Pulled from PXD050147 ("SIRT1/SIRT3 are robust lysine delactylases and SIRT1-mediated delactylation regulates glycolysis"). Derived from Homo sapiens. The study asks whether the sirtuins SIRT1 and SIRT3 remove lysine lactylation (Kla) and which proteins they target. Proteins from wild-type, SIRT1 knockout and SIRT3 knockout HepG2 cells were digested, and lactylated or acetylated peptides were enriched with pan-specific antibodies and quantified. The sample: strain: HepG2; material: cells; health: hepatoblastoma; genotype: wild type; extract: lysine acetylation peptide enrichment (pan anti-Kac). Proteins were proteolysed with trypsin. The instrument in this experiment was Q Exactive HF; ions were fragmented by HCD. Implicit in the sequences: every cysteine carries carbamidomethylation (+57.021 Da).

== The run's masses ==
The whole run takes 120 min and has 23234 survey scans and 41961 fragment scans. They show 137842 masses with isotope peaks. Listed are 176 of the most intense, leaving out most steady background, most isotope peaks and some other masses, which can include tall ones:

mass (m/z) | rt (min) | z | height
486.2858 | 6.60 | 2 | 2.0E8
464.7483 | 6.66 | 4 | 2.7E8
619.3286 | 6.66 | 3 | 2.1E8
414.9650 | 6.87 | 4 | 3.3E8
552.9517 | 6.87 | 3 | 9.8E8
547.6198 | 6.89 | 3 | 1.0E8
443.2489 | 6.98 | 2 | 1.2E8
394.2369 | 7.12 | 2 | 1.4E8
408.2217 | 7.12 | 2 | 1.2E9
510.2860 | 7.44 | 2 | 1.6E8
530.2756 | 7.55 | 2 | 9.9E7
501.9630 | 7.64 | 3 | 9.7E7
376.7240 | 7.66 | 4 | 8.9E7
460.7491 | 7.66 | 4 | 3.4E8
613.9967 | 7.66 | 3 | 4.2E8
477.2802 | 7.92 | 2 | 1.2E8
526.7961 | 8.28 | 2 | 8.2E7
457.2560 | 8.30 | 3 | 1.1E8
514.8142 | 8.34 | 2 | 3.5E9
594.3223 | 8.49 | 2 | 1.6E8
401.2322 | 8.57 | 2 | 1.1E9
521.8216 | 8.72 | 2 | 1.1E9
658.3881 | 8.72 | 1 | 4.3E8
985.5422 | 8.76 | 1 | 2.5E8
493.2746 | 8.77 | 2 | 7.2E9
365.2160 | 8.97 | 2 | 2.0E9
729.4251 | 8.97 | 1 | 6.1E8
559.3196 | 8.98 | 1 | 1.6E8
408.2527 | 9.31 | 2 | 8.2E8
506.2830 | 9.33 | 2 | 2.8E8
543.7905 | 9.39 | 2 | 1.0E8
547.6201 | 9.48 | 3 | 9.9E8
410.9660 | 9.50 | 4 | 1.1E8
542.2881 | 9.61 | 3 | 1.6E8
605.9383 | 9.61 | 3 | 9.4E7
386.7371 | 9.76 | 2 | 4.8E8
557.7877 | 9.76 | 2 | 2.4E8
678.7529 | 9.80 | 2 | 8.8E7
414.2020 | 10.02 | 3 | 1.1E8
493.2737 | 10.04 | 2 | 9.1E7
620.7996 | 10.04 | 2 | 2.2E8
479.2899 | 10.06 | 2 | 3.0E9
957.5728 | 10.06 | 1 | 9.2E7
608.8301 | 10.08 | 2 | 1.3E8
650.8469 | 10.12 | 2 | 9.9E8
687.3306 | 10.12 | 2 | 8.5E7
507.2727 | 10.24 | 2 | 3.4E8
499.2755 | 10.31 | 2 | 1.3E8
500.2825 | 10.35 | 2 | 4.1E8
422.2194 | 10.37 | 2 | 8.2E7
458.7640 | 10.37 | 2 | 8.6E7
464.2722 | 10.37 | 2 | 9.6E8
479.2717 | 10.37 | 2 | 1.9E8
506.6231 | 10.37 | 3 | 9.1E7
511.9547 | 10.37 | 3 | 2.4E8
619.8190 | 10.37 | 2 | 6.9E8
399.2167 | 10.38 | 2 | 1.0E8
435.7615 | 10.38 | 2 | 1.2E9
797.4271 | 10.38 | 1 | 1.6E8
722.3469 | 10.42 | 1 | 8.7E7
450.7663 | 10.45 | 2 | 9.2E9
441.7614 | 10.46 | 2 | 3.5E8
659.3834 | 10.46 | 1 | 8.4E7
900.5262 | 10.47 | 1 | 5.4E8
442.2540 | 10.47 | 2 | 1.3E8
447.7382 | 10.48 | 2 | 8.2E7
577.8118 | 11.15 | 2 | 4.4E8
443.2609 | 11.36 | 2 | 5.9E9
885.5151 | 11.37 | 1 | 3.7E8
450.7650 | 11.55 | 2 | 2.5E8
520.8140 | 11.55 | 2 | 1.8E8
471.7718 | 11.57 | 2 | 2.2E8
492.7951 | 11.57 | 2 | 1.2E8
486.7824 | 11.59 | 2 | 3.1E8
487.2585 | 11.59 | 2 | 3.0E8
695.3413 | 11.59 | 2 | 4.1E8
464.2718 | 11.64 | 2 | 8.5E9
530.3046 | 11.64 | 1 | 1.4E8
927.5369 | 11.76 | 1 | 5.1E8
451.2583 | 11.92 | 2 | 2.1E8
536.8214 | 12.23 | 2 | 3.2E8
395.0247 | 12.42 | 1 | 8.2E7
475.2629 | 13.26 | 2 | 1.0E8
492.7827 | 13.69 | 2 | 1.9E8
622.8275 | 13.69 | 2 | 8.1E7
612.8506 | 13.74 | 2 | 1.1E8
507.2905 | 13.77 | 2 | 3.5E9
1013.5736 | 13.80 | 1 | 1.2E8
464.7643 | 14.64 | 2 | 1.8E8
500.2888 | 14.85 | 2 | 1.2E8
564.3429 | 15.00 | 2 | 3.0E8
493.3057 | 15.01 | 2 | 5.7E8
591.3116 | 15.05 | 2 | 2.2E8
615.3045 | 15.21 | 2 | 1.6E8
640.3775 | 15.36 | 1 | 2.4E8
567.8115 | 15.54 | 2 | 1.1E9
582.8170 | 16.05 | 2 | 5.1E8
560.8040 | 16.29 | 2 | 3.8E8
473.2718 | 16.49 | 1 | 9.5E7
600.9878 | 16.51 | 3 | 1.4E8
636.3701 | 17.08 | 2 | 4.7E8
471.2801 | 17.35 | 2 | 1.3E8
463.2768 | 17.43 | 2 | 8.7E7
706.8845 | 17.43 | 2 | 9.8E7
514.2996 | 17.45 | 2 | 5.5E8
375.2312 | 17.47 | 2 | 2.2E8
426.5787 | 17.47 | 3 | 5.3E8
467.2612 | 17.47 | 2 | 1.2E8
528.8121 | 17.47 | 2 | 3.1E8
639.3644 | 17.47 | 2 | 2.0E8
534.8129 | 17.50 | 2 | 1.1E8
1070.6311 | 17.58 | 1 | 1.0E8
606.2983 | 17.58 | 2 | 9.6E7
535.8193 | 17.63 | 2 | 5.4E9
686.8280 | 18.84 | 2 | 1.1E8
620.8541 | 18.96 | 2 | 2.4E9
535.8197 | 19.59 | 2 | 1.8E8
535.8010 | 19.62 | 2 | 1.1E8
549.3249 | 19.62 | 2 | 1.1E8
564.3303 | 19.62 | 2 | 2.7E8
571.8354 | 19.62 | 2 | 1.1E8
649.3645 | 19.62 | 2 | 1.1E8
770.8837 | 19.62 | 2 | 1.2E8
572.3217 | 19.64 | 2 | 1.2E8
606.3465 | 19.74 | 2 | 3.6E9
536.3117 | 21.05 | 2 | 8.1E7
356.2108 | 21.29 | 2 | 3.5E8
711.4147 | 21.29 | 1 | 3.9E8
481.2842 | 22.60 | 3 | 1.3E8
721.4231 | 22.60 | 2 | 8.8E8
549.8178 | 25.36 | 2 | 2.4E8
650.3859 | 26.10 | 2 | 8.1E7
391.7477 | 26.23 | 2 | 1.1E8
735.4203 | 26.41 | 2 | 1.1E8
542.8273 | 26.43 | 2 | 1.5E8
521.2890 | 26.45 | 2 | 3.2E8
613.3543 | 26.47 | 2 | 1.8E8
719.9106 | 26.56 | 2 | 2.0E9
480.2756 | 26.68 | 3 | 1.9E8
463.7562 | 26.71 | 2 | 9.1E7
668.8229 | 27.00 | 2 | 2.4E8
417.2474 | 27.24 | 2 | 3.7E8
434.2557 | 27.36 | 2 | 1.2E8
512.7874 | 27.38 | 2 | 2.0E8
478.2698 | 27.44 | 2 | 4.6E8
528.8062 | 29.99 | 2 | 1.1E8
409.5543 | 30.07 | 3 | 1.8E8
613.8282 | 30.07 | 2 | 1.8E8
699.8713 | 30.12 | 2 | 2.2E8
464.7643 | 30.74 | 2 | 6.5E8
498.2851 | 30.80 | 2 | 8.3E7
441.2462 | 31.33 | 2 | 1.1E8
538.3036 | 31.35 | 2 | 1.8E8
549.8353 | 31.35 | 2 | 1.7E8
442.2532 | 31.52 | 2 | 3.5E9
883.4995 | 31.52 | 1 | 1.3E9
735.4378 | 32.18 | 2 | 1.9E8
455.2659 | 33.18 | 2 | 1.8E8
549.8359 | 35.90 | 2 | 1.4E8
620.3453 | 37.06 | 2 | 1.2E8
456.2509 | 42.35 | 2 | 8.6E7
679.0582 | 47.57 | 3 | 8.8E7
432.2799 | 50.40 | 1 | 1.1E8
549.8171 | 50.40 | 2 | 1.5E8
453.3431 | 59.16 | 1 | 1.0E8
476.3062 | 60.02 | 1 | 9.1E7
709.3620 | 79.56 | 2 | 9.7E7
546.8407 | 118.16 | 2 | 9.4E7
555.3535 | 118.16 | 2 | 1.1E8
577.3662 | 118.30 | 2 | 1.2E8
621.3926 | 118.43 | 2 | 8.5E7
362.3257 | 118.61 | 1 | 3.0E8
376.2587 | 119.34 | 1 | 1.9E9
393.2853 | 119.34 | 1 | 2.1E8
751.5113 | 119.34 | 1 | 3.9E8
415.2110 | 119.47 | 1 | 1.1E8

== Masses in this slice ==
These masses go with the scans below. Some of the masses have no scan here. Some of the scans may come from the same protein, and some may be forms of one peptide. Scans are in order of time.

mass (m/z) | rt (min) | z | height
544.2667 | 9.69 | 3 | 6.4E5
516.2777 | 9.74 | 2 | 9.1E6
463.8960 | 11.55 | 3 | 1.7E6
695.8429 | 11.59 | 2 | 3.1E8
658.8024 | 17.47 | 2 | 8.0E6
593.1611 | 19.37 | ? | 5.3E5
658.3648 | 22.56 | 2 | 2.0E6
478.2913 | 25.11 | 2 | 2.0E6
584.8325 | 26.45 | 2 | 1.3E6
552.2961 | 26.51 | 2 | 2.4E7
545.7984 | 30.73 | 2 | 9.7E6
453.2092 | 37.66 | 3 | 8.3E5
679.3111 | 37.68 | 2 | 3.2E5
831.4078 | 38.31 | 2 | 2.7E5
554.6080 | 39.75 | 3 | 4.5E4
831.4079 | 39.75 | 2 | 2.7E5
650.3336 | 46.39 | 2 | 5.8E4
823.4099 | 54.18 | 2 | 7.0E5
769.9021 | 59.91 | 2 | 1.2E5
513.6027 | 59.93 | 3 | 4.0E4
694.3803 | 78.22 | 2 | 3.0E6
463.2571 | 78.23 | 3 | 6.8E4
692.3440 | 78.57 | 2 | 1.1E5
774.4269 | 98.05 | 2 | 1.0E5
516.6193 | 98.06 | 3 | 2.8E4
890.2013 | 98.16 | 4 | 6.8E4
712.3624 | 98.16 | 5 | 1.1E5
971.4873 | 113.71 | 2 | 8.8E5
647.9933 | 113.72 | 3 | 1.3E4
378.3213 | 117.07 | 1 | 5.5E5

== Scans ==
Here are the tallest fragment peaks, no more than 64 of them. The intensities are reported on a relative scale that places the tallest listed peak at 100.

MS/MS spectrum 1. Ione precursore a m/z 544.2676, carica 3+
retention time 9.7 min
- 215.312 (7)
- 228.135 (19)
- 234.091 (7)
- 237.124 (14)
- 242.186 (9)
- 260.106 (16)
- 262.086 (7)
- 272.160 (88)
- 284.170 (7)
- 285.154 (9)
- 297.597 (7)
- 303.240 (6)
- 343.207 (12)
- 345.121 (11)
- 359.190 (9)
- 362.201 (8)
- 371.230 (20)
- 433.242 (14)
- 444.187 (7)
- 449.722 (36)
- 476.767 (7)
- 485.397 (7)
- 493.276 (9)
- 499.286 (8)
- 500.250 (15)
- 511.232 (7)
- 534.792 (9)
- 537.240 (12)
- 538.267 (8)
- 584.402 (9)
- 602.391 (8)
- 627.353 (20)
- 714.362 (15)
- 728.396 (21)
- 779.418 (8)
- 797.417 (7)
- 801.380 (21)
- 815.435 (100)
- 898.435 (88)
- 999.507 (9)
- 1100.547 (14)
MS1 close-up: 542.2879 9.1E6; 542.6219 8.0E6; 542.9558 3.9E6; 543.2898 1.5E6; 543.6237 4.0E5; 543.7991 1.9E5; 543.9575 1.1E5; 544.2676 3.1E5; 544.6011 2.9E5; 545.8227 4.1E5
What each peak is: 362.20 (y4+); 433.24 (y5+ +A); 714.36 (y8+ +SGH); 801.38 (y9+ +S); 898.44 (y10+ +P); 449.72 (y10++); 500.25 (y11++ +T); 1100.55 (y12+ +T); 272.16 (b2+ +TK[Acetyl]); 371.23 (b3+ +V); 538.27 (precursor-H2O+++); 234.09 (internal CT-CO); 260.11 (internal VC); 262.09 (internal CT); 537.24 (internal PSSGHA)
Suggested sequence: TK[Acetyl]VCTTPSSGHAASGK
Confidence: firm

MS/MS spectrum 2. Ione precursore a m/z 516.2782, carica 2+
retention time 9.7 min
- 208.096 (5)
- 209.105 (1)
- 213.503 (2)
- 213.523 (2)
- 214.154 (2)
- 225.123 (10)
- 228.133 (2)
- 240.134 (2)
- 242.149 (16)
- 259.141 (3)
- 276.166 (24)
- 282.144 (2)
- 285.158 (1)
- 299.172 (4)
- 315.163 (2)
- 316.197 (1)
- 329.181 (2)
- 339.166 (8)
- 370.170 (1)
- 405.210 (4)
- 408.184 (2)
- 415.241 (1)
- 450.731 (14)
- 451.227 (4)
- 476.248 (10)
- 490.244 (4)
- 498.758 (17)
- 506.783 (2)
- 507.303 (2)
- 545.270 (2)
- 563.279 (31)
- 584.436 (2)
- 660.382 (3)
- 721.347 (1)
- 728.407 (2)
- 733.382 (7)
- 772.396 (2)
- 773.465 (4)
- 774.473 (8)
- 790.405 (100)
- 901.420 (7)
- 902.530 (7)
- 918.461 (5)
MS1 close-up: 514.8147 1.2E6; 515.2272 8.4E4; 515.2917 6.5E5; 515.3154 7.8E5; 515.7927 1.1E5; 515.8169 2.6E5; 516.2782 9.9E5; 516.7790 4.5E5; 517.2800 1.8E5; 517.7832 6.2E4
What each peak is: 276.17 (y2+ +TR); 405.21 (y3+ +E); 476.25 (y4+ +A); 563.28 (y5+ +S); 282.14 (y5++); 733.38 (y6+ +K[Acetyl]); 790.41 (y7+ +G); 918.46 (y8+ +Q); 242.15 (b2+ +LQ); 299.17 (b3+ +G); 259.14 (y2-NH3+); 545.27 (y5-H2O+); 772.40 (y7-H2O+); 450.73 (y8-H2O++); 451.23 (y8-NH3++); 225.12 (b2-NH3+); 214.15 (a2+); 228.13 (internal GK[Acetyl]); 329.18 (internal K[Acetyl]SA)
Suggested sequence: LQGK[Acetyl]SAETR
Confidence: firm

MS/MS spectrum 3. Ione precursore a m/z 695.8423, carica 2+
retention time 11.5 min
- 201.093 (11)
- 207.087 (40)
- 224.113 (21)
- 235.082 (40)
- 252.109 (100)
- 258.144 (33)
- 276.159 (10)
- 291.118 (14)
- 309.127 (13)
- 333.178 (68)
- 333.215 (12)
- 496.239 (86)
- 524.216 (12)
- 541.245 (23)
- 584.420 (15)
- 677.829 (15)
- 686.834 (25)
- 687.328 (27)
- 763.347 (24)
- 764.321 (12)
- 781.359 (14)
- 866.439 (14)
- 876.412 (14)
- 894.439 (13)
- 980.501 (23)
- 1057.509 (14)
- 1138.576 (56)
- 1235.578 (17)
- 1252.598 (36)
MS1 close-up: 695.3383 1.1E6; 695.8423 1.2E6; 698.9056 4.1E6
What each peak is: 276.16 (y2+ +EK); 333.18 (y3+ +G); 496.24 (y4+ +Y); 980.50 (y9+); 1138.58 (y11+ +GT); 1252.60 (y12+ +N); 252.11 (b2+ +HN); 309.13 (b3+ +G); 524.22 (b6+ +TGG); 781.36 (b8+ +K[Acetyl]S); 894.44 (b9+ +I); 1057.51 (b10+ +Y); 258.14 (y2-H2O+); 1235.58 (y12-NH3+); 235.08 (b2-NH3+); 291.12 (b3-H2O+); 763.35 (b8-H2O+); 764.32 (b8-NH3+); 224.11 (a2+); 686.83 (precursor-NH3++)
Suggested sequence: HNGTGGK[Acetyl]SIYGEK at M+1
Confidence: firm

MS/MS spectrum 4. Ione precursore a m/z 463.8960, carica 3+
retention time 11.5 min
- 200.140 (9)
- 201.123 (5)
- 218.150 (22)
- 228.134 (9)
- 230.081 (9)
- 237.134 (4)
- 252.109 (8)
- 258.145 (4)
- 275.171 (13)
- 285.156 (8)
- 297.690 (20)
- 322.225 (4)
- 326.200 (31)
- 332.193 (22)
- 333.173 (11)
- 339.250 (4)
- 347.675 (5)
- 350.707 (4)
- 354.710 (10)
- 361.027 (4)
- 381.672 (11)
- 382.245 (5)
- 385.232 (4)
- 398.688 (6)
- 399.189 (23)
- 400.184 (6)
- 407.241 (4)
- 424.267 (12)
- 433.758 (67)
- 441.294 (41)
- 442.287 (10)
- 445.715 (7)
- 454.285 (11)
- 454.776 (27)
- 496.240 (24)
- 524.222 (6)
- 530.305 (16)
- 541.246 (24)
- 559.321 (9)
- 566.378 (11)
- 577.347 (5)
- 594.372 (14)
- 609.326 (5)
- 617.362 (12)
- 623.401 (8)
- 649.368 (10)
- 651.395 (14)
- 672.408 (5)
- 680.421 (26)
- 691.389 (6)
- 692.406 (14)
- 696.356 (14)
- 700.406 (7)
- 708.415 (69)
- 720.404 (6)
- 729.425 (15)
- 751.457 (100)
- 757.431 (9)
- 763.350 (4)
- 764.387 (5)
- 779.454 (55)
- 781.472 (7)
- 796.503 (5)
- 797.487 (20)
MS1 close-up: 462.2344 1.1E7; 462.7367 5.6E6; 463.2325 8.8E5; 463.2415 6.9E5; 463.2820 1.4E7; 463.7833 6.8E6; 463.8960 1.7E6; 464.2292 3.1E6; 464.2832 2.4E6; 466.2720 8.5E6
What each peak is: 333.17 (y3+ +GEK); 496.24 (y4+ +Y); 609.33 (y5+ +I); 696.36 (y6+ +S); 252.11 (b2+ +HN); 524.22 (b6+); 258.15 (y2-H2O+); 763.35 (b8-H2O+)
Suggested sequence: HNGTGGK[Acetyl]SIYGEK
Confidence: good

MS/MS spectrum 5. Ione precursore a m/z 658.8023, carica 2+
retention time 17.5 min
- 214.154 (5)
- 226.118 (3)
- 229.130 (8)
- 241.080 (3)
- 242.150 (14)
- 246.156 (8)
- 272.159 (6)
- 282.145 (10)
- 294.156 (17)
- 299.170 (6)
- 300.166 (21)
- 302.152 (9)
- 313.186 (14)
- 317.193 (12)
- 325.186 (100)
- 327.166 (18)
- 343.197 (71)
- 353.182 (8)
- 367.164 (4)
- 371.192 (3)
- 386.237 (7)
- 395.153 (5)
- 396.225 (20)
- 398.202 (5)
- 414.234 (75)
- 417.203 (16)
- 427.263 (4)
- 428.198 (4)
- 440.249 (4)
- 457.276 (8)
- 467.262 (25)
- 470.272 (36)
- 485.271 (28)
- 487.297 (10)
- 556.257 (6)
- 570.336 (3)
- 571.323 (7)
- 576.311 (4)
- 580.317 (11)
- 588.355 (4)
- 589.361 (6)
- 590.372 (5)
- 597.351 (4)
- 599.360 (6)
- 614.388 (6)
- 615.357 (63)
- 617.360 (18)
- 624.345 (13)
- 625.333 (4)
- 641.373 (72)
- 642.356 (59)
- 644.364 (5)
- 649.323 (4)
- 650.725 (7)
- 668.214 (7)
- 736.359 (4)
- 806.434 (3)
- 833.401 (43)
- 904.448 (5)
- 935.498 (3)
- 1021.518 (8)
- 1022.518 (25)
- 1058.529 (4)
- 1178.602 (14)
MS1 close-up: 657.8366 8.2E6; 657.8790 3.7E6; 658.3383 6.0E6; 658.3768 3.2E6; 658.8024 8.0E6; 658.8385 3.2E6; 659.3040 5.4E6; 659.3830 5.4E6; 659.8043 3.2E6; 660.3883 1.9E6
What each peak is: 576.31 (y4+); 736.36 (y5+ +C); 833.40 (y6+ +P); 417.20 (y6++); 904.45 (y7+ +A); 1058.53 (y9+ +GP); 241.08 (b2-H2O+); 395.15 (b4-H2O+)
Suggested sequence: EEGPAPCK[Acetyl]QMK
Confidence: tentative
Other candidates: EEGPAPCKQMK[Acetyl] - tentative
Positional isomers that this scan does not fully resolve.

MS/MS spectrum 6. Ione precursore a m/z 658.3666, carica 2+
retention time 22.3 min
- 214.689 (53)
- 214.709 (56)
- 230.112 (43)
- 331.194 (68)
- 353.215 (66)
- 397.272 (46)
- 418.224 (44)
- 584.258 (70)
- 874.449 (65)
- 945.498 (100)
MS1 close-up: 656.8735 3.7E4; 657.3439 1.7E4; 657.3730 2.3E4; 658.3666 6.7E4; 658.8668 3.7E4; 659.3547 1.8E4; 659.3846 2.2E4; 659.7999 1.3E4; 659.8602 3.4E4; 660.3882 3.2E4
What each peak is: 331.19 (y3+ +PSK); 418.22 (y4+ +S); 874.45 (y10+); 945.50 (y11+ +A); 353.22 (b3-H2O+); 230.11 (internal SAA)
Suggested sequence: VTK[Acetyl]AGGSAALSPSK
Confidence: good

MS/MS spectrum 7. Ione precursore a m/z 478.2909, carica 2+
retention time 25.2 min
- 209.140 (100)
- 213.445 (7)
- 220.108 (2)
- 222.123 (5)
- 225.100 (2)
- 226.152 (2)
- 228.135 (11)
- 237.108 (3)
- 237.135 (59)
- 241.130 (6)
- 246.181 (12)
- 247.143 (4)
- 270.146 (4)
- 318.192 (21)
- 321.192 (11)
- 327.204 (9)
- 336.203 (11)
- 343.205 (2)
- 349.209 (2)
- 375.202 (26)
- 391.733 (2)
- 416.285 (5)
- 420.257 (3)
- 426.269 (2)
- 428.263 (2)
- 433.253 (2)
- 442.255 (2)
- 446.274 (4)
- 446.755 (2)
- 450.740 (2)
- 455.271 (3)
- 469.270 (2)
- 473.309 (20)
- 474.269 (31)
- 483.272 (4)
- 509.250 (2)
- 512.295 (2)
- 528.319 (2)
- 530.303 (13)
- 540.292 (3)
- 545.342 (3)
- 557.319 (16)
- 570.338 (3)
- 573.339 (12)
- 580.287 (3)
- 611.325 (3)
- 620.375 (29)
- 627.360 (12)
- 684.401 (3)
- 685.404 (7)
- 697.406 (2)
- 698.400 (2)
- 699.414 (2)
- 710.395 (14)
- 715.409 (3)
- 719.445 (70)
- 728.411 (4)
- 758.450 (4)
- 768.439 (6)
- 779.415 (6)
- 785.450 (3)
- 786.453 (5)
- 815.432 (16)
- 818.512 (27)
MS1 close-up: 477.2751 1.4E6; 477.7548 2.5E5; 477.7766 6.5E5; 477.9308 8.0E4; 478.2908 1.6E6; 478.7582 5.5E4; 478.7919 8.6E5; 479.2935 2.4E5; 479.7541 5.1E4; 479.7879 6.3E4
What each peak is: 246.18 (y2+ +VK); 416.29 (y3+ +K[Acetyl]); 473.31 (y4+ +G); 620.38 (y5+ +F); 719.45 (y6+ +V); 818.51 (y7+ +V); 237.14 (b2+ +HV); 336.20 (b3+ +V); 483.27 (b4+ +F); 540.29 (b5+ +G); 710.40 (b6+ +K[Acetyl]); 318.19 (b3-H2O+); 209.14 (a2+); 512.30 (a5+); 228.14 (internal GK[Acetyl]); 247.14 (internal VF); 327.20 (internal GK[Acetyl]V); 375.20 (internal FGK[Acetyl]); 474.27 (internal VFGK[Acetyl])
Suggested sequence: HVVFGK[Acetyl]VK
Confidence: firm

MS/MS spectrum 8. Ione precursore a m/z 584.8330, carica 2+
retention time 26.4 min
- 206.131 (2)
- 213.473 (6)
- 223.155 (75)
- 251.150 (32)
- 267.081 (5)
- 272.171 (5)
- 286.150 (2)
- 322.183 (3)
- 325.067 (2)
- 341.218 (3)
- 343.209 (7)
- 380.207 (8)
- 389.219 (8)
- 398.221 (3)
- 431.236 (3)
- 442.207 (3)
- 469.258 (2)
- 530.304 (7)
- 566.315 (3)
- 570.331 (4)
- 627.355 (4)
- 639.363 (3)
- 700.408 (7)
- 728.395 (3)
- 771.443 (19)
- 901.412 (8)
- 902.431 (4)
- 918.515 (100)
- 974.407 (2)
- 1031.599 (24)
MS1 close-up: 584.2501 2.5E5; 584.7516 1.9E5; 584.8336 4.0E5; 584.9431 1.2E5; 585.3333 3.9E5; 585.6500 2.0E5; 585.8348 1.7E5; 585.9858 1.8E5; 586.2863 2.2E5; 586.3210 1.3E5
What each peak is: 431.24 (y3+ +QQR); 530.30 (y4+ +V); 700.41 (y5+ +K[Acetyl]); 771.44 (y6+ +A); 918.52 (y7+ +F); 1031.60 (y8+ +I); 251.15 (b2+ +HI); 398.22 (b3+ +F); 469.26 (b4+ +A); 639.36 (b5+ +K[Acetyl]); 286.15 (y2-NH3+); 380.21 (b3-H2O+); 223.16 (a2+); 341.22 (internal AK[Acetyl]V); 389.22 (internal FAK[Acetyl])
Suggested sequence: HIFAK[Acetyl]VQQR
Confidence: firm

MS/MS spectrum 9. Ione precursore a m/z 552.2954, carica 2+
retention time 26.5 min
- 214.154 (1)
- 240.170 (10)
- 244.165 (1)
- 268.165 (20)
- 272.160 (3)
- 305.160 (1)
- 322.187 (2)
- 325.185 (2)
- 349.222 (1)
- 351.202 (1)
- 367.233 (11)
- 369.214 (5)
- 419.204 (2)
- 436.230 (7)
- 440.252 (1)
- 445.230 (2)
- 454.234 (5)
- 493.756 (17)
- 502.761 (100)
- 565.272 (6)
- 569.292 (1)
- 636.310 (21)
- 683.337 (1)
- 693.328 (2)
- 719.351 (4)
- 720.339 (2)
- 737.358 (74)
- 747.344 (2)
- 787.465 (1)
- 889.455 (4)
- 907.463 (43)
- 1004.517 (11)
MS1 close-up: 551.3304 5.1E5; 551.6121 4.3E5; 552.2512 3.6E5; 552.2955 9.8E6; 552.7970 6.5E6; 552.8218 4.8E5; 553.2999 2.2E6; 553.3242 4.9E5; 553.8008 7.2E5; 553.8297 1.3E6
What each peak is: 322.19 (y2+ +FR); 436.23 (y3+ +N); 565.27 (y4+ +E); 636.31 (y5+ +A); 737.36 (y6+ +T); 907.46 (y7+ +K[Acetyl]); 454.23 (y7++); 1004.52 (y8+ +P); 502.76 (y8++); 367.23 (b3+ +VPK[Acetyl]); 305.16 (y2-NH3+); 419.20 (y3-NH3+); 719.35 (y6-H2O+); 889.46 (y7-H2O+); 445.23 (y7-H2O++); 493.76 (y8-H2O++); 349.22 (b3-H2O+); 240.17 (internal PK[Acetyl]-CO); 244.17 (internal K[Acetyl]T-CO); 268.17 (internal PK[Acetyl]); 272.16 (internal K[Acetyl]T); 351.20 (internal PK[Acetyl]T-H2O); 369.21 (internal PK[Acetyl]T); 440.25 (internal PK[Acetyl]TA); 569.29 (internal PK[Acetyl]TAE); 683.34 (internal PK[Acetyl]TAEN)
Suggested sequence: VPK[Acetyl]TAENFR
Confidence: firm

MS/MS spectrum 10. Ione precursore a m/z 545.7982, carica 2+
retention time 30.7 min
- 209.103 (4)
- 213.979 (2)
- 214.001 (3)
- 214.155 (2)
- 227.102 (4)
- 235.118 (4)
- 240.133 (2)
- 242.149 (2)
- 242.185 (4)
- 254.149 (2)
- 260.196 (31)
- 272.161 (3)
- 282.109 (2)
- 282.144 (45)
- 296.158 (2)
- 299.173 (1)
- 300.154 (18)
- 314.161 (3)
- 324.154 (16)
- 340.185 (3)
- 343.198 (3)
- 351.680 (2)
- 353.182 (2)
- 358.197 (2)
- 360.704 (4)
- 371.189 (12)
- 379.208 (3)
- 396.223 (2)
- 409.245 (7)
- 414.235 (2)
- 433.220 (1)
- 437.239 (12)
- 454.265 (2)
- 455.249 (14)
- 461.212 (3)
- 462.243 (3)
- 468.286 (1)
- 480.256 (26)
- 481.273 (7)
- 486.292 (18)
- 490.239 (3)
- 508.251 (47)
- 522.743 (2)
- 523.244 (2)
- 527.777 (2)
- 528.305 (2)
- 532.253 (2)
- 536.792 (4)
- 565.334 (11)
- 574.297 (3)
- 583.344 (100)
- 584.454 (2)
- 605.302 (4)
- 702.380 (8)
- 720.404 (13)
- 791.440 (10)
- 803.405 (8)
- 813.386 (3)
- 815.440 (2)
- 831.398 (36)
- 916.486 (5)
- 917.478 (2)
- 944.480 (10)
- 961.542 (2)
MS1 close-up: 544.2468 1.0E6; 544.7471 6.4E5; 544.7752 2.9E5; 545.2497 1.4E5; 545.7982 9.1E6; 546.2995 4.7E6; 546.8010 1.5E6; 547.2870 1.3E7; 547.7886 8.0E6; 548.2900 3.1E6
What each peak is: 260.20 (y2+ +LK); 486.29 (y4+ +PE); 583.34 (y5+ +P); 720.40 (y6+ +H); 360.70 (y6++); 791.44 (y7+ +A); 396.22 (y7++); 961.54 (y8+ +K[Acetyl]); 481.27 (y8++); 300.15 (b2+ +[Acetyl]-SK[Acetyl]); 371.19 (b3+ +A); 508.25 (b4+ +H); 605.30 (b5+ +P); 351.68 (b6++ +P); 831.40 (b7+ +E); 944.48 (b8+ +L); 242.19 (y2-H2O+); 468.29 (y4-H2O+); 565.33 (y5-H2O+); 282.14 (b2-H2O+); 353.18 (b3-H2O+); 490.24 (b4-H2O+); 813.39 (b7-H2O+); 272.16 (a2+); 343.20 (a3+); 480.26 (a4+); 803.41 (a7+); 916.49 (a8+); 536.79 (precursor-H2O++); 209.10 (internal AH); 214.16 (internal K[Acetyl]A-CO); 227.10 (internal PE); 235.12 (internal HP); 242.15 (internal K[Acetyl]A); 324.15 (internal PPE); 340.19 (internal PEL); 379.21 (internal K[Acetyl]AH); 437.24 (internal PPEL); 461.21 (internal HPPE)
Suggested sequence: [Acetyl]-SK[Acetyl]AHPPELK
Confidence: firm

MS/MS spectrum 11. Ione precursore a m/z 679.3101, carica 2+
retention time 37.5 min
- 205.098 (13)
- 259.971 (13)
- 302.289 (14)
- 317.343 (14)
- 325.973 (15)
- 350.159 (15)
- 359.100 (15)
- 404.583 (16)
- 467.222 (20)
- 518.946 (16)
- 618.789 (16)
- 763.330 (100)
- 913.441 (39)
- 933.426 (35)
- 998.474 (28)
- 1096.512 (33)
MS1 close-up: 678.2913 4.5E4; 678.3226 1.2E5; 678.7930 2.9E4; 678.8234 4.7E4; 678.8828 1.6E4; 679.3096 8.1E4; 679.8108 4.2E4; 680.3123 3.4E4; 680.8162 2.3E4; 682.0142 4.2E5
What each peak is: 763.33 (y6+); 933.43 (y7+ +K[Acetyl]); 467.22 (y7++); 1096.51 (y8+ +Y); 205.10 (b2+ +GF)
Suggested sequence: GFGYK[Acetyl]GSCFHR
Confidence: good

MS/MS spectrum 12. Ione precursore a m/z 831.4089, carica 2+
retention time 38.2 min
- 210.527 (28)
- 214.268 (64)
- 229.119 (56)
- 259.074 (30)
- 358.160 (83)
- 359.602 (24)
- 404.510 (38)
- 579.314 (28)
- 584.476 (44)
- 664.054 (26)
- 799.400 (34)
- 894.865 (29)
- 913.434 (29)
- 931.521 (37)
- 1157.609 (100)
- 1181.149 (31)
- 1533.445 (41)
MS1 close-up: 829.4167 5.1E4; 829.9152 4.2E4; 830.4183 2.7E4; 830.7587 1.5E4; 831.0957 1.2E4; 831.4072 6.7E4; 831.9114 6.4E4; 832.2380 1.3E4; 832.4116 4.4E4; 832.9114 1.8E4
What each peak is: 931.52 (y9+); 1157.61 (y11+ +PE); 579.31 (y11++); 229.12 (b2+ +ID); 358.16 (b3+ +E)
Suggested sequence: IDEM[Oxidation]PEAAVK[Acetyl]STANK
Confidence: tentative
Other candidates: IDEM[Oxidation]PEAAVKSTANK[Acetyl] - speculative
Positional isomers that this scan does not fully resolve.

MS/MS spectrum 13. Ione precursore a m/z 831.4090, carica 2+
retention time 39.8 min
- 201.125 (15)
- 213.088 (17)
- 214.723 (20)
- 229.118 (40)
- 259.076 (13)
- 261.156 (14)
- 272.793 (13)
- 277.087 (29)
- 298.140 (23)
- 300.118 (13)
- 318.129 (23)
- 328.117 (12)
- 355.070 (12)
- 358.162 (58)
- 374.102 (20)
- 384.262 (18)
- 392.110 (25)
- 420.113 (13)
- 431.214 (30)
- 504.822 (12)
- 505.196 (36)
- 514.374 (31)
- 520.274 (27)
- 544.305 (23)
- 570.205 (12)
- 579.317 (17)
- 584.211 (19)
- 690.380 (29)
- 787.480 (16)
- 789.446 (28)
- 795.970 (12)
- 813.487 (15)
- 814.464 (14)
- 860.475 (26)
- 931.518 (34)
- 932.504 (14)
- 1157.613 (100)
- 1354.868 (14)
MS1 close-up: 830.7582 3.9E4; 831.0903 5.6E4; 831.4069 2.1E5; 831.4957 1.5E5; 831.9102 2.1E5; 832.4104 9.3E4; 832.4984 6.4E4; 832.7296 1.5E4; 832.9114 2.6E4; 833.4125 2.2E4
What each peak is: 261.16 (y2+ +NK); 520.27 (y5+ +STA); 690.38 (y6+ +K[Acetyl]); 789.45 (y7+ +V); 860.48 (y8+ +A); 931.52 (y9+ +A); 1157.61 (y11+ +PE); 579.32 (y11++); 229.12 (b2+ +ID); 358.16 (b3+ +E); 505.20 (b4+ +M[Oxidation]); 201.13 (a2+); 259.08 (internal EM[Oxidation]-H2O); 277.09 (internal EM[Oxidation]); 298.14 (internal PEA); 374.10 (internal DEM[Oxidation]-H2O); 392.11 (internal DEM[Oxidation])
Suggested sequence: IDEM[Oxidation]PEAAVK[Acetyl]STANK
Confidence: firm

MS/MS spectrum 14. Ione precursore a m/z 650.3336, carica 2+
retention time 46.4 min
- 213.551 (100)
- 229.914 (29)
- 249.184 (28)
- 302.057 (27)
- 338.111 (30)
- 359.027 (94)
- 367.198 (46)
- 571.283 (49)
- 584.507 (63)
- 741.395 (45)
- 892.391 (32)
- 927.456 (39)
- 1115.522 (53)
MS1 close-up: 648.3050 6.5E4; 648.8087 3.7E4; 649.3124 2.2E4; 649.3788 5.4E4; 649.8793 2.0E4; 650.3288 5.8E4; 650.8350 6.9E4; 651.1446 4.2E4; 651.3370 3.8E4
What each peak is: 367.20 (y3+ +GYK); 571.28 (y5+ +GF); 741.40 (y6+ +K[Acetyl]); 927.46 (y8+ +GE); 1115.52 (y10+ +ST)
Suggested sequence: ALSTGEK[Acetyl]GFGYK
Confidence: good

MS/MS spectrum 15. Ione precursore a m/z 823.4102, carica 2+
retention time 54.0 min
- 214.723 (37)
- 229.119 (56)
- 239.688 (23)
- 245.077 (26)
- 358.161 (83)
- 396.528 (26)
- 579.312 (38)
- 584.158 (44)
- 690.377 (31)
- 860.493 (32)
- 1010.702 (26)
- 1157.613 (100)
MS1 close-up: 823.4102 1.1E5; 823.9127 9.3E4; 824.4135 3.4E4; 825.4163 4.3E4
Compared with scan 13, this peptide measures about 16.00 Da lighter. Shared peaks include scan 13's b2+, b3+, y6+, y8+, y11+ and y11++.
What each peak is: 690.38 (y6+); 860.49 (y8+ +AV); 1157.61 (y11+ +PEA); 579.31 (y11++); 229.12 (b2+ +ID); 358.16 (b3+ +E); 245.08 (internal DE)
Suggested sequence: IDEMPEAAVK[Acetyl]STANK
Confidence: good

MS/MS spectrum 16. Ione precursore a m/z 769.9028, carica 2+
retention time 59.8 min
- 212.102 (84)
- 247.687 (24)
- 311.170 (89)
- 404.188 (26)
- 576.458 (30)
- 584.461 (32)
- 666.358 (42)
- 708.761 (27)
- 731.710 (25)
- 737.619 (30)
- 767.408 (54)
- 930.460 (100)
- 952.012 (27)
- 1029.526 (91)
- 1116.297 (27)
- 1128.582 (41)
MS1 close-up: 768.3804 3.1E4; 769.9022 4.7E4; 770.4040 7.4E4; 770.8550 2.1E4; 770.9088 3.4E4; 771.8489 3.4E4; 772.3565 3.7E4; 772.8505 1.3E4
What each peak is: 666.36 (y5+); 767.41 (y6+ +T); 930.46 (y7+ +Y); 1029.53 (y8+ +V); 1128.58 (y9+ +V); 212.10 (internal PN); 311.17 (internal PNV)
Suggested sequence: GAAPNVVYTYTGK[Acetyl]R
Confidence: good

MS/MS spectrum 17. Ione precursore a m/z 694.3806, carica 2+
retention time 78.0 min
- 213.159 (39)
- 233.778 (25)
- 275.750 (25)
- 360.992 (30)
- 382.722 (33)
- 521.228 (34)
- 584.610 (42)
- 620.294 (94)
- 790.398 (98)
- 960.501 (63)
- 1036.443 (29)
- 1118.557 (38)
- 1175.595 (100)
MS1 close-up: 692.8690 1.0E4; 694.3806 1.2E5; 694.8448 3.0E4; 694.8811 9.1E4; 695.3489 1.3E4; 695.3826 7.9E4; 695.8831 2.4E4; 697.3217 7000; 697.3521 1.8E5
What each peak is: 521.23 (y3+ +WCR); 620.29 (y4+ +V); 790.40 (y5+ +K[Acetyl]); 960.50 (y7+ +GI); 1175.60 (y9+ +NT); 213.16 (b2+ +VI)
Suggested sequence: VINTGIK[Acetyl]VWCR
Confidence: firm

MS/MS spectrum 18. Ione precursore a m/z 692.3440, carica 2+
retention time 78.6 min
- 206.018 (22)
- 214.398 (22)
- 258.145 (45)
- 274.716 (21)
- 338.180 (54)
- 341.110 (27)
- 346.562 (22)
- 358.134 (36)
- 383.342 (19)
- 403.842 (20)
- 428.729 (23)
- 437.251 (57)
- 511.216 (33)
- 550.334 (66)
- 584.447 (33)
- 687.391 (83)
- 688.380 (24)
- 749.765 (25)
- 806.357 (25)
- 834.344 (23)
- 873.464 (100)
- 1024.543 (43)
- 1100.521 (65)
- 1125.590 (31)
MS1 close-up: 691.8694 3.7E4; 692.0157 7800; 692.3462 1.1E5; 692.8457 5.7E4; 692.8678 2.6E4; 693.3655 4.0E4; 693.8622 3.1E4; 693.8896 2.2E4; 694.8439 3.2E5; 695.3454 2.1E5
What each peak is: 338.18 (y2+ +YR); 437.25 (y3+ +V); 550.33 (y4+ +L); 687.39 (y5+ +H); 873.46 (y6+ +W); 341.11 (b4+); 511.22 (b5+ +K[Acetyl]); 834.34 (b7+ +WH); 428.73 (y6-NH3++); 806.36 (a7+)
Suggested sequence: [Gln->pyro-Glu]-QGDGK[Acetyl]WHLVYR
Confidence: firm

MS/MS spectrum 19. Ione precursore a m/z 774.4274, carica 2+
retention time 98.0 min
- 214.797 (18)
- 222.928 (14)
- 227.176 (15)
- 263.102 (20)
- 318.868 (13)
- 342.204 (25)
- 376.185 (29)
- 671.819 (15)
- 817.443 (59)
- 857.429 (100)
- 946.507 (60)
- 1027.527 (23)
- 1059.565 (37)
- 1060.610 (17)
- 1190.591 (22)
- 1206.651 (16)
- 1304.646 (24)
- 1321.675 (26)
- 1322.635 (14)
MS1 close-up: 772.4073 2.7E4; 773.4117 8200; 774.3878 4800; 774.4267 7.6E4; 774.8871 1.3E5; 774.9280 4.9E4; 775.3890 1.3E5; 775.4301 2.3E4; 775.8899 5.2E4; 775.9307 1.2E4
What each peak is: 817.44 (y7+); 946.51 (y8+ +E); 1059.57 (y9+ +L); 1206.65 (y10+ +F); 1321.68 (y11+ +D); 227.18 (b2+ +LI); 342.20 (b3+ +D); 1304.65 (y11-NH3+); 857.43 (b8-H2O+); 1027.53 (b9-H2O+); 263.10 (internal DF); 376.19 (internal IDF)
Suggested sequence: LIDFLESGK[Acetyl]TNLR
Confidence: good

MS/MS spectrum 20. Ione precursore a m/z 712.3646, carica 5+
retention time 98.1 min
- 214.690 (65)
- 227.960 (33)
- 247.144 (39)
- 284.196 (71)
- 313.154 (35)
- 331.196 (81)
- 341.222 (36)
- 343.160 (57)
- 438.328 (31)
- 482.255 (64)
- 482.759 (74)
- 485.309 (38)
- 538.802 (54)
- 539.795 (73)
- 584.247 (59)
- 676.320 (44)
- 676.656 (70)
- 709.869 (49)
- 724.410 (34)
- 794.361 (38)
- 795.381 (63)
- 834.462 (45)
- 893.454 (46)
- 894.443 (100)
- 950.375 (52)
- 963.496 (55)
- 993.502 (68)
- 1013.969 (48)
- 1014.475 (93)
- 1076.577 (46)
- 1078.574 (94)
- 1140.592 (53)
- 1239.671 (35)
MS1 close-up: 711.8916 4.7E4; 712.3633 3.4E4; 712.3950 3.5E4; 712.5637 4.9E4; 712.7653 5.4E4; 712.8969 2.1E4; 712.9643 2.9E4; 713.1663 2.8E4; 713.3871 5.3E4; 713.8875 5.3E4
What each peak is: 341.22 (y3+ +PPK); 834.46 (y7+); 1078.57 (y9+ +PF); 539.80 (y9++); 1013.97 (y17++); 676.32 (y17+++); 313.15 (b5++); 963.50 (b9+); 482.26 (b9++); 1076.58 (b10+ +L); 538.80 (b10++); 709.87 (b13++ +LND); 482.76 (y8-NH3++); 284.20 (internal VAL); 343.16 (internal LND); 676.66 (y17+++ isotope); 1014.48 (y17++ isotope)
Suggested sequence: K[Acetyl]PGYHAPVALLNDIPQSTEQYDPFAEHRPPK
Confidence: good

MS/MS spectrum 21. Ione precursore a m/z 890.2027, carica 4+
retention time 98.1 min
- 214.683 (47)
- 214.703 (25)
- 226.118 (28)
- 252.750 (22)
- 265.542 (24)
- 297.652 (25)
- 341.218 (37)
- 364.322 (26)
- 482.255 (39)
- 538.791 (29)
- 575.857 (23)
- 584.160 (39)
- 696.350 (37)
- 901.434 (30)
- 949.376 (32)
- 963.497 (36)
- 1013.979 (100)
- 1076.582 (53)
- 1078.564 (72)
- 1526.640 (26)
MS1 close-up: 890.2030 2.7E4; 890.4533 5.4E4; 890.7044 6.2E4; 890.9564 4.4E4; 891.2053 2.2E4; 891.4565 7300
Same neutral mass as scan 20, at another charge and at about the same time. The peaks in common include that scan's b9+, b9++, b10+, b10++, y3+, y9+ and y17++.
What each peak is: 341.22 (y3+ +PPK); 1078.56 (y9+); 901.43 (y15++); 1013.98 (y17++ +PQ); 696.35 (b6+); 963.50 (b9+ +PVA); 482.26 (b9++); 1076.58 (b10+ +L); 538.79 (b10++); 226.12 (internal PQ)
Suggested sequence: K[Acetyl]PGYHAPVALLNDIPQSTEQYDPFAEHRPPK
Confidence: tentative

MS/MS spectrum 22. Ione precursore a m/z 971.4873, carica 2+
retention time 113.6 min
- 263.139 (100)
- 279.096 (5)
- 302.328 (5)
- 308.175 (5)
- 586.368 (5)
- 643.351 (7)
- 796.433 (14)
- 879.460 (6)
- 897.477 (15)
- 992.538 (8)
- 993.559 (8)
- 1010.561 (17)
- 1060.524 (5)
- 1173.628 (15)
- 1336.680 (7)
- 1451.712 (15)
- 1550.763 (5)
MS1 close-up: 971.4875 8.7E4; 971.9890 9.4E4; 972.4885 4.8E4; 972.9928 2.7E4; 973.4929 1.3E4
What each peak is: 263.14 (y2+ +PF); 796.43 (b6+); 897.48 (b7+ +T); 1010.56 (b8+ +L); 1173.63 (b9+ +Y); 1336.68 (b10+ +Y); 1451.71 (b11+ +D); 1550.76 (b12+ +V); 879.46 (b7-H2O+); 992.54 (b8-H2O+); 279.10 (internal YD)
Suggested sequence: LFLDHK[Acetyl]TLYYDVEPF
Confidence: firm

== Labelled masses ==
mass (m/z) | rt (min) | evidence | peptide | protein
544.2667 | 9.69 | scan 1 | TK[Acetyl]VCTTPSSGHAASGK | KAT6B
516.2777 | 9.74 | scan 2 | LQGK[Acetyl]SAETR | NSUN2
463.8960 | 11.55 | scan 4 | HNGTGGK[Acetyl]SIYGEK | PPIA
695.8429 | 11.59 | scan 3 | HNGTGGK[Acetyl]SIYGEK at M+1 | PPIA
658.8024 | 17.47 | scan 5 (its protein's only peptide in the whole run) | EEGPAPCK[Acetyl]QMK (site uncertain) | RIOX2 (rests on one peptide)
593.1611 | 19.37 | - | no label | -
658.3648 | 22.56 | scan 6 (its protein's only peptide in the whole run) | VTK[Acetyl]AGGSAALSPSK | H1-10 (rests on one peptide)
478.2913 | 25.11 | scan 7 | HVVFGK[Acetyl]VK | PPIA
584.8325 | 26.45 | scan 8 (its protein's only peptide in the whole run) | HIFAK[Acetyl]VQQR | SMARCD2 (rests on one peptide)
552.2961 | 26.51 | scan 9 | VPK[Acetyl]TAENFR | PPIA (or a close relative)
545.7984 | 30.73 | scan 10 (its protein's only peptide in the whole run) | [Acetyl]-SK[Acetyl]AHPPELK | SNRPGP15 (or a close relative) (rests on one peptide)
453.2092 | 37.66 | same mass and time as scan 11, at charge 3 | GFGYK[Acetyl]GSCFHR | PPIA
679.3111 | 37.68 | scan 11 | GFGYK[Acetyl]GSCFHR | PPIA
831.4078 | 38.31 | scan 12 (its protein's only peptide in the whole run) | IDEM[Oxidation]PEAAVK[Acetyl]STANK (site uncertain) | HDGF (rests on one peptide)
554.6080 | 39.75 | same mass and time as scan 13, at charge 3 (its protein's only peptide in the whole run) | IDEM[Oxidation]PEAAVK[Acetyl]STANK | HDGF (rests on one peptide)
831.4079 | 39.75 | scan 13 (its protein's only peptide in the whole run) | IDEM[Oxidation]PEAAVK[Acetyl]STANK | HDGF (rests on one peptide)
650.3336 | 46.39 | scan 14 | ALSTGEK[Acetyl]GFGYK | PPIA
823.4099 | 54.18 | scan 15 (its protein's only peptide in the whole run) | IDEMPEAAVK[Acetyl]STANK | HDGF (rests on one peptide)
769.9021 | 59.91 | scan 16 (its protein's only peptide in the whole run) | GAAPNVVYTYTGK[Acetyl]R | CPSF6 (rests on one peptide)
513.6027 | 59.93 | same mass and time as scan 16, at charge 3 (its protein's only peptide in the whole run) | GAAPNVVYTYTGK[Acetyl]R | CPSF6 (rests on one peptide)
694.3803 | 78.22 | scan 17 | VINTGIK[Acetyl]VWCR | NSUN2
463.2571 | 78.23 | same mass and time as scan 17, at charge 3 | VINTGIK[Acetyl]VWCR | NSUN2
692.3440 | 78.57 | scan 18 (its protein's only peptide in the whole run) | [Gln->pyro-Glu]-QGDGK[Acetyl]WHLVYR | CPNE1 (rests on one peptide)
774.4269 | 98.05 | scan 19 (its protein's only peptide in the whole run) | LIDFLESGK[Acetyl]TNLR | DDX17 (rests on one peptide)
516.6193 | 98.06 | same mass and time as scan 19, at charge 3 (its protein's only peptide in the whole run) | LIDFLESGK[Acetyl]TNLR | DDX17 (rests on one peptide)
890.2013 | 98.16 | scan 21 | K[Acetyl]PGYHAPVALLNDIPQSTEQYDPFAEHRPPK (uncertain) | SF3B1, if the peptide is right
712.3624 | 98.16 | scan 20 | K[Acetyl]PGYHAPVALLNDIPQSTEQYDPFAEHRPPK | SF3B1
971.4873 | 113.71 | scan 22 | LFLDHK[Acetyl]TLYYDVEPF | KAT6B (or a close relative)
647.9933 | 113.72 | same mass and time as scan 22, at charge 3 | LFLDHK[Acetyl]TLYYDVEPF | KAT6B (or a close relative)
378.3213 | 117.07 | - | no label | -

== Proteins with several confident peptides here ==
- Scans 1 and 22: 2 peptides of Histone acetyltransferase KAT6B (KAT6B, Q8WYB5). These scans cover residues 378-393 and 810-824 of its 2073 residues. 1 of the peptides could also come from a close relative.
- Scans 2 and 17: 2 peptides of RNA cytosine C(5)-methyltransferase NSUN2 (NSUN2, Q08J23). These scans cover residues 442-450 and 580-590 of its 767 residues.
- Scans 3, 4, 7, 9, 11 and 14: 5 peptides of Peptidyl-prolyl cis-trans isomerase A (PPIA, P62937). These scans cover residues 29-55, 70-82 and 126-133 of its 165 residues. 1 of the peptides could also come from a close relative.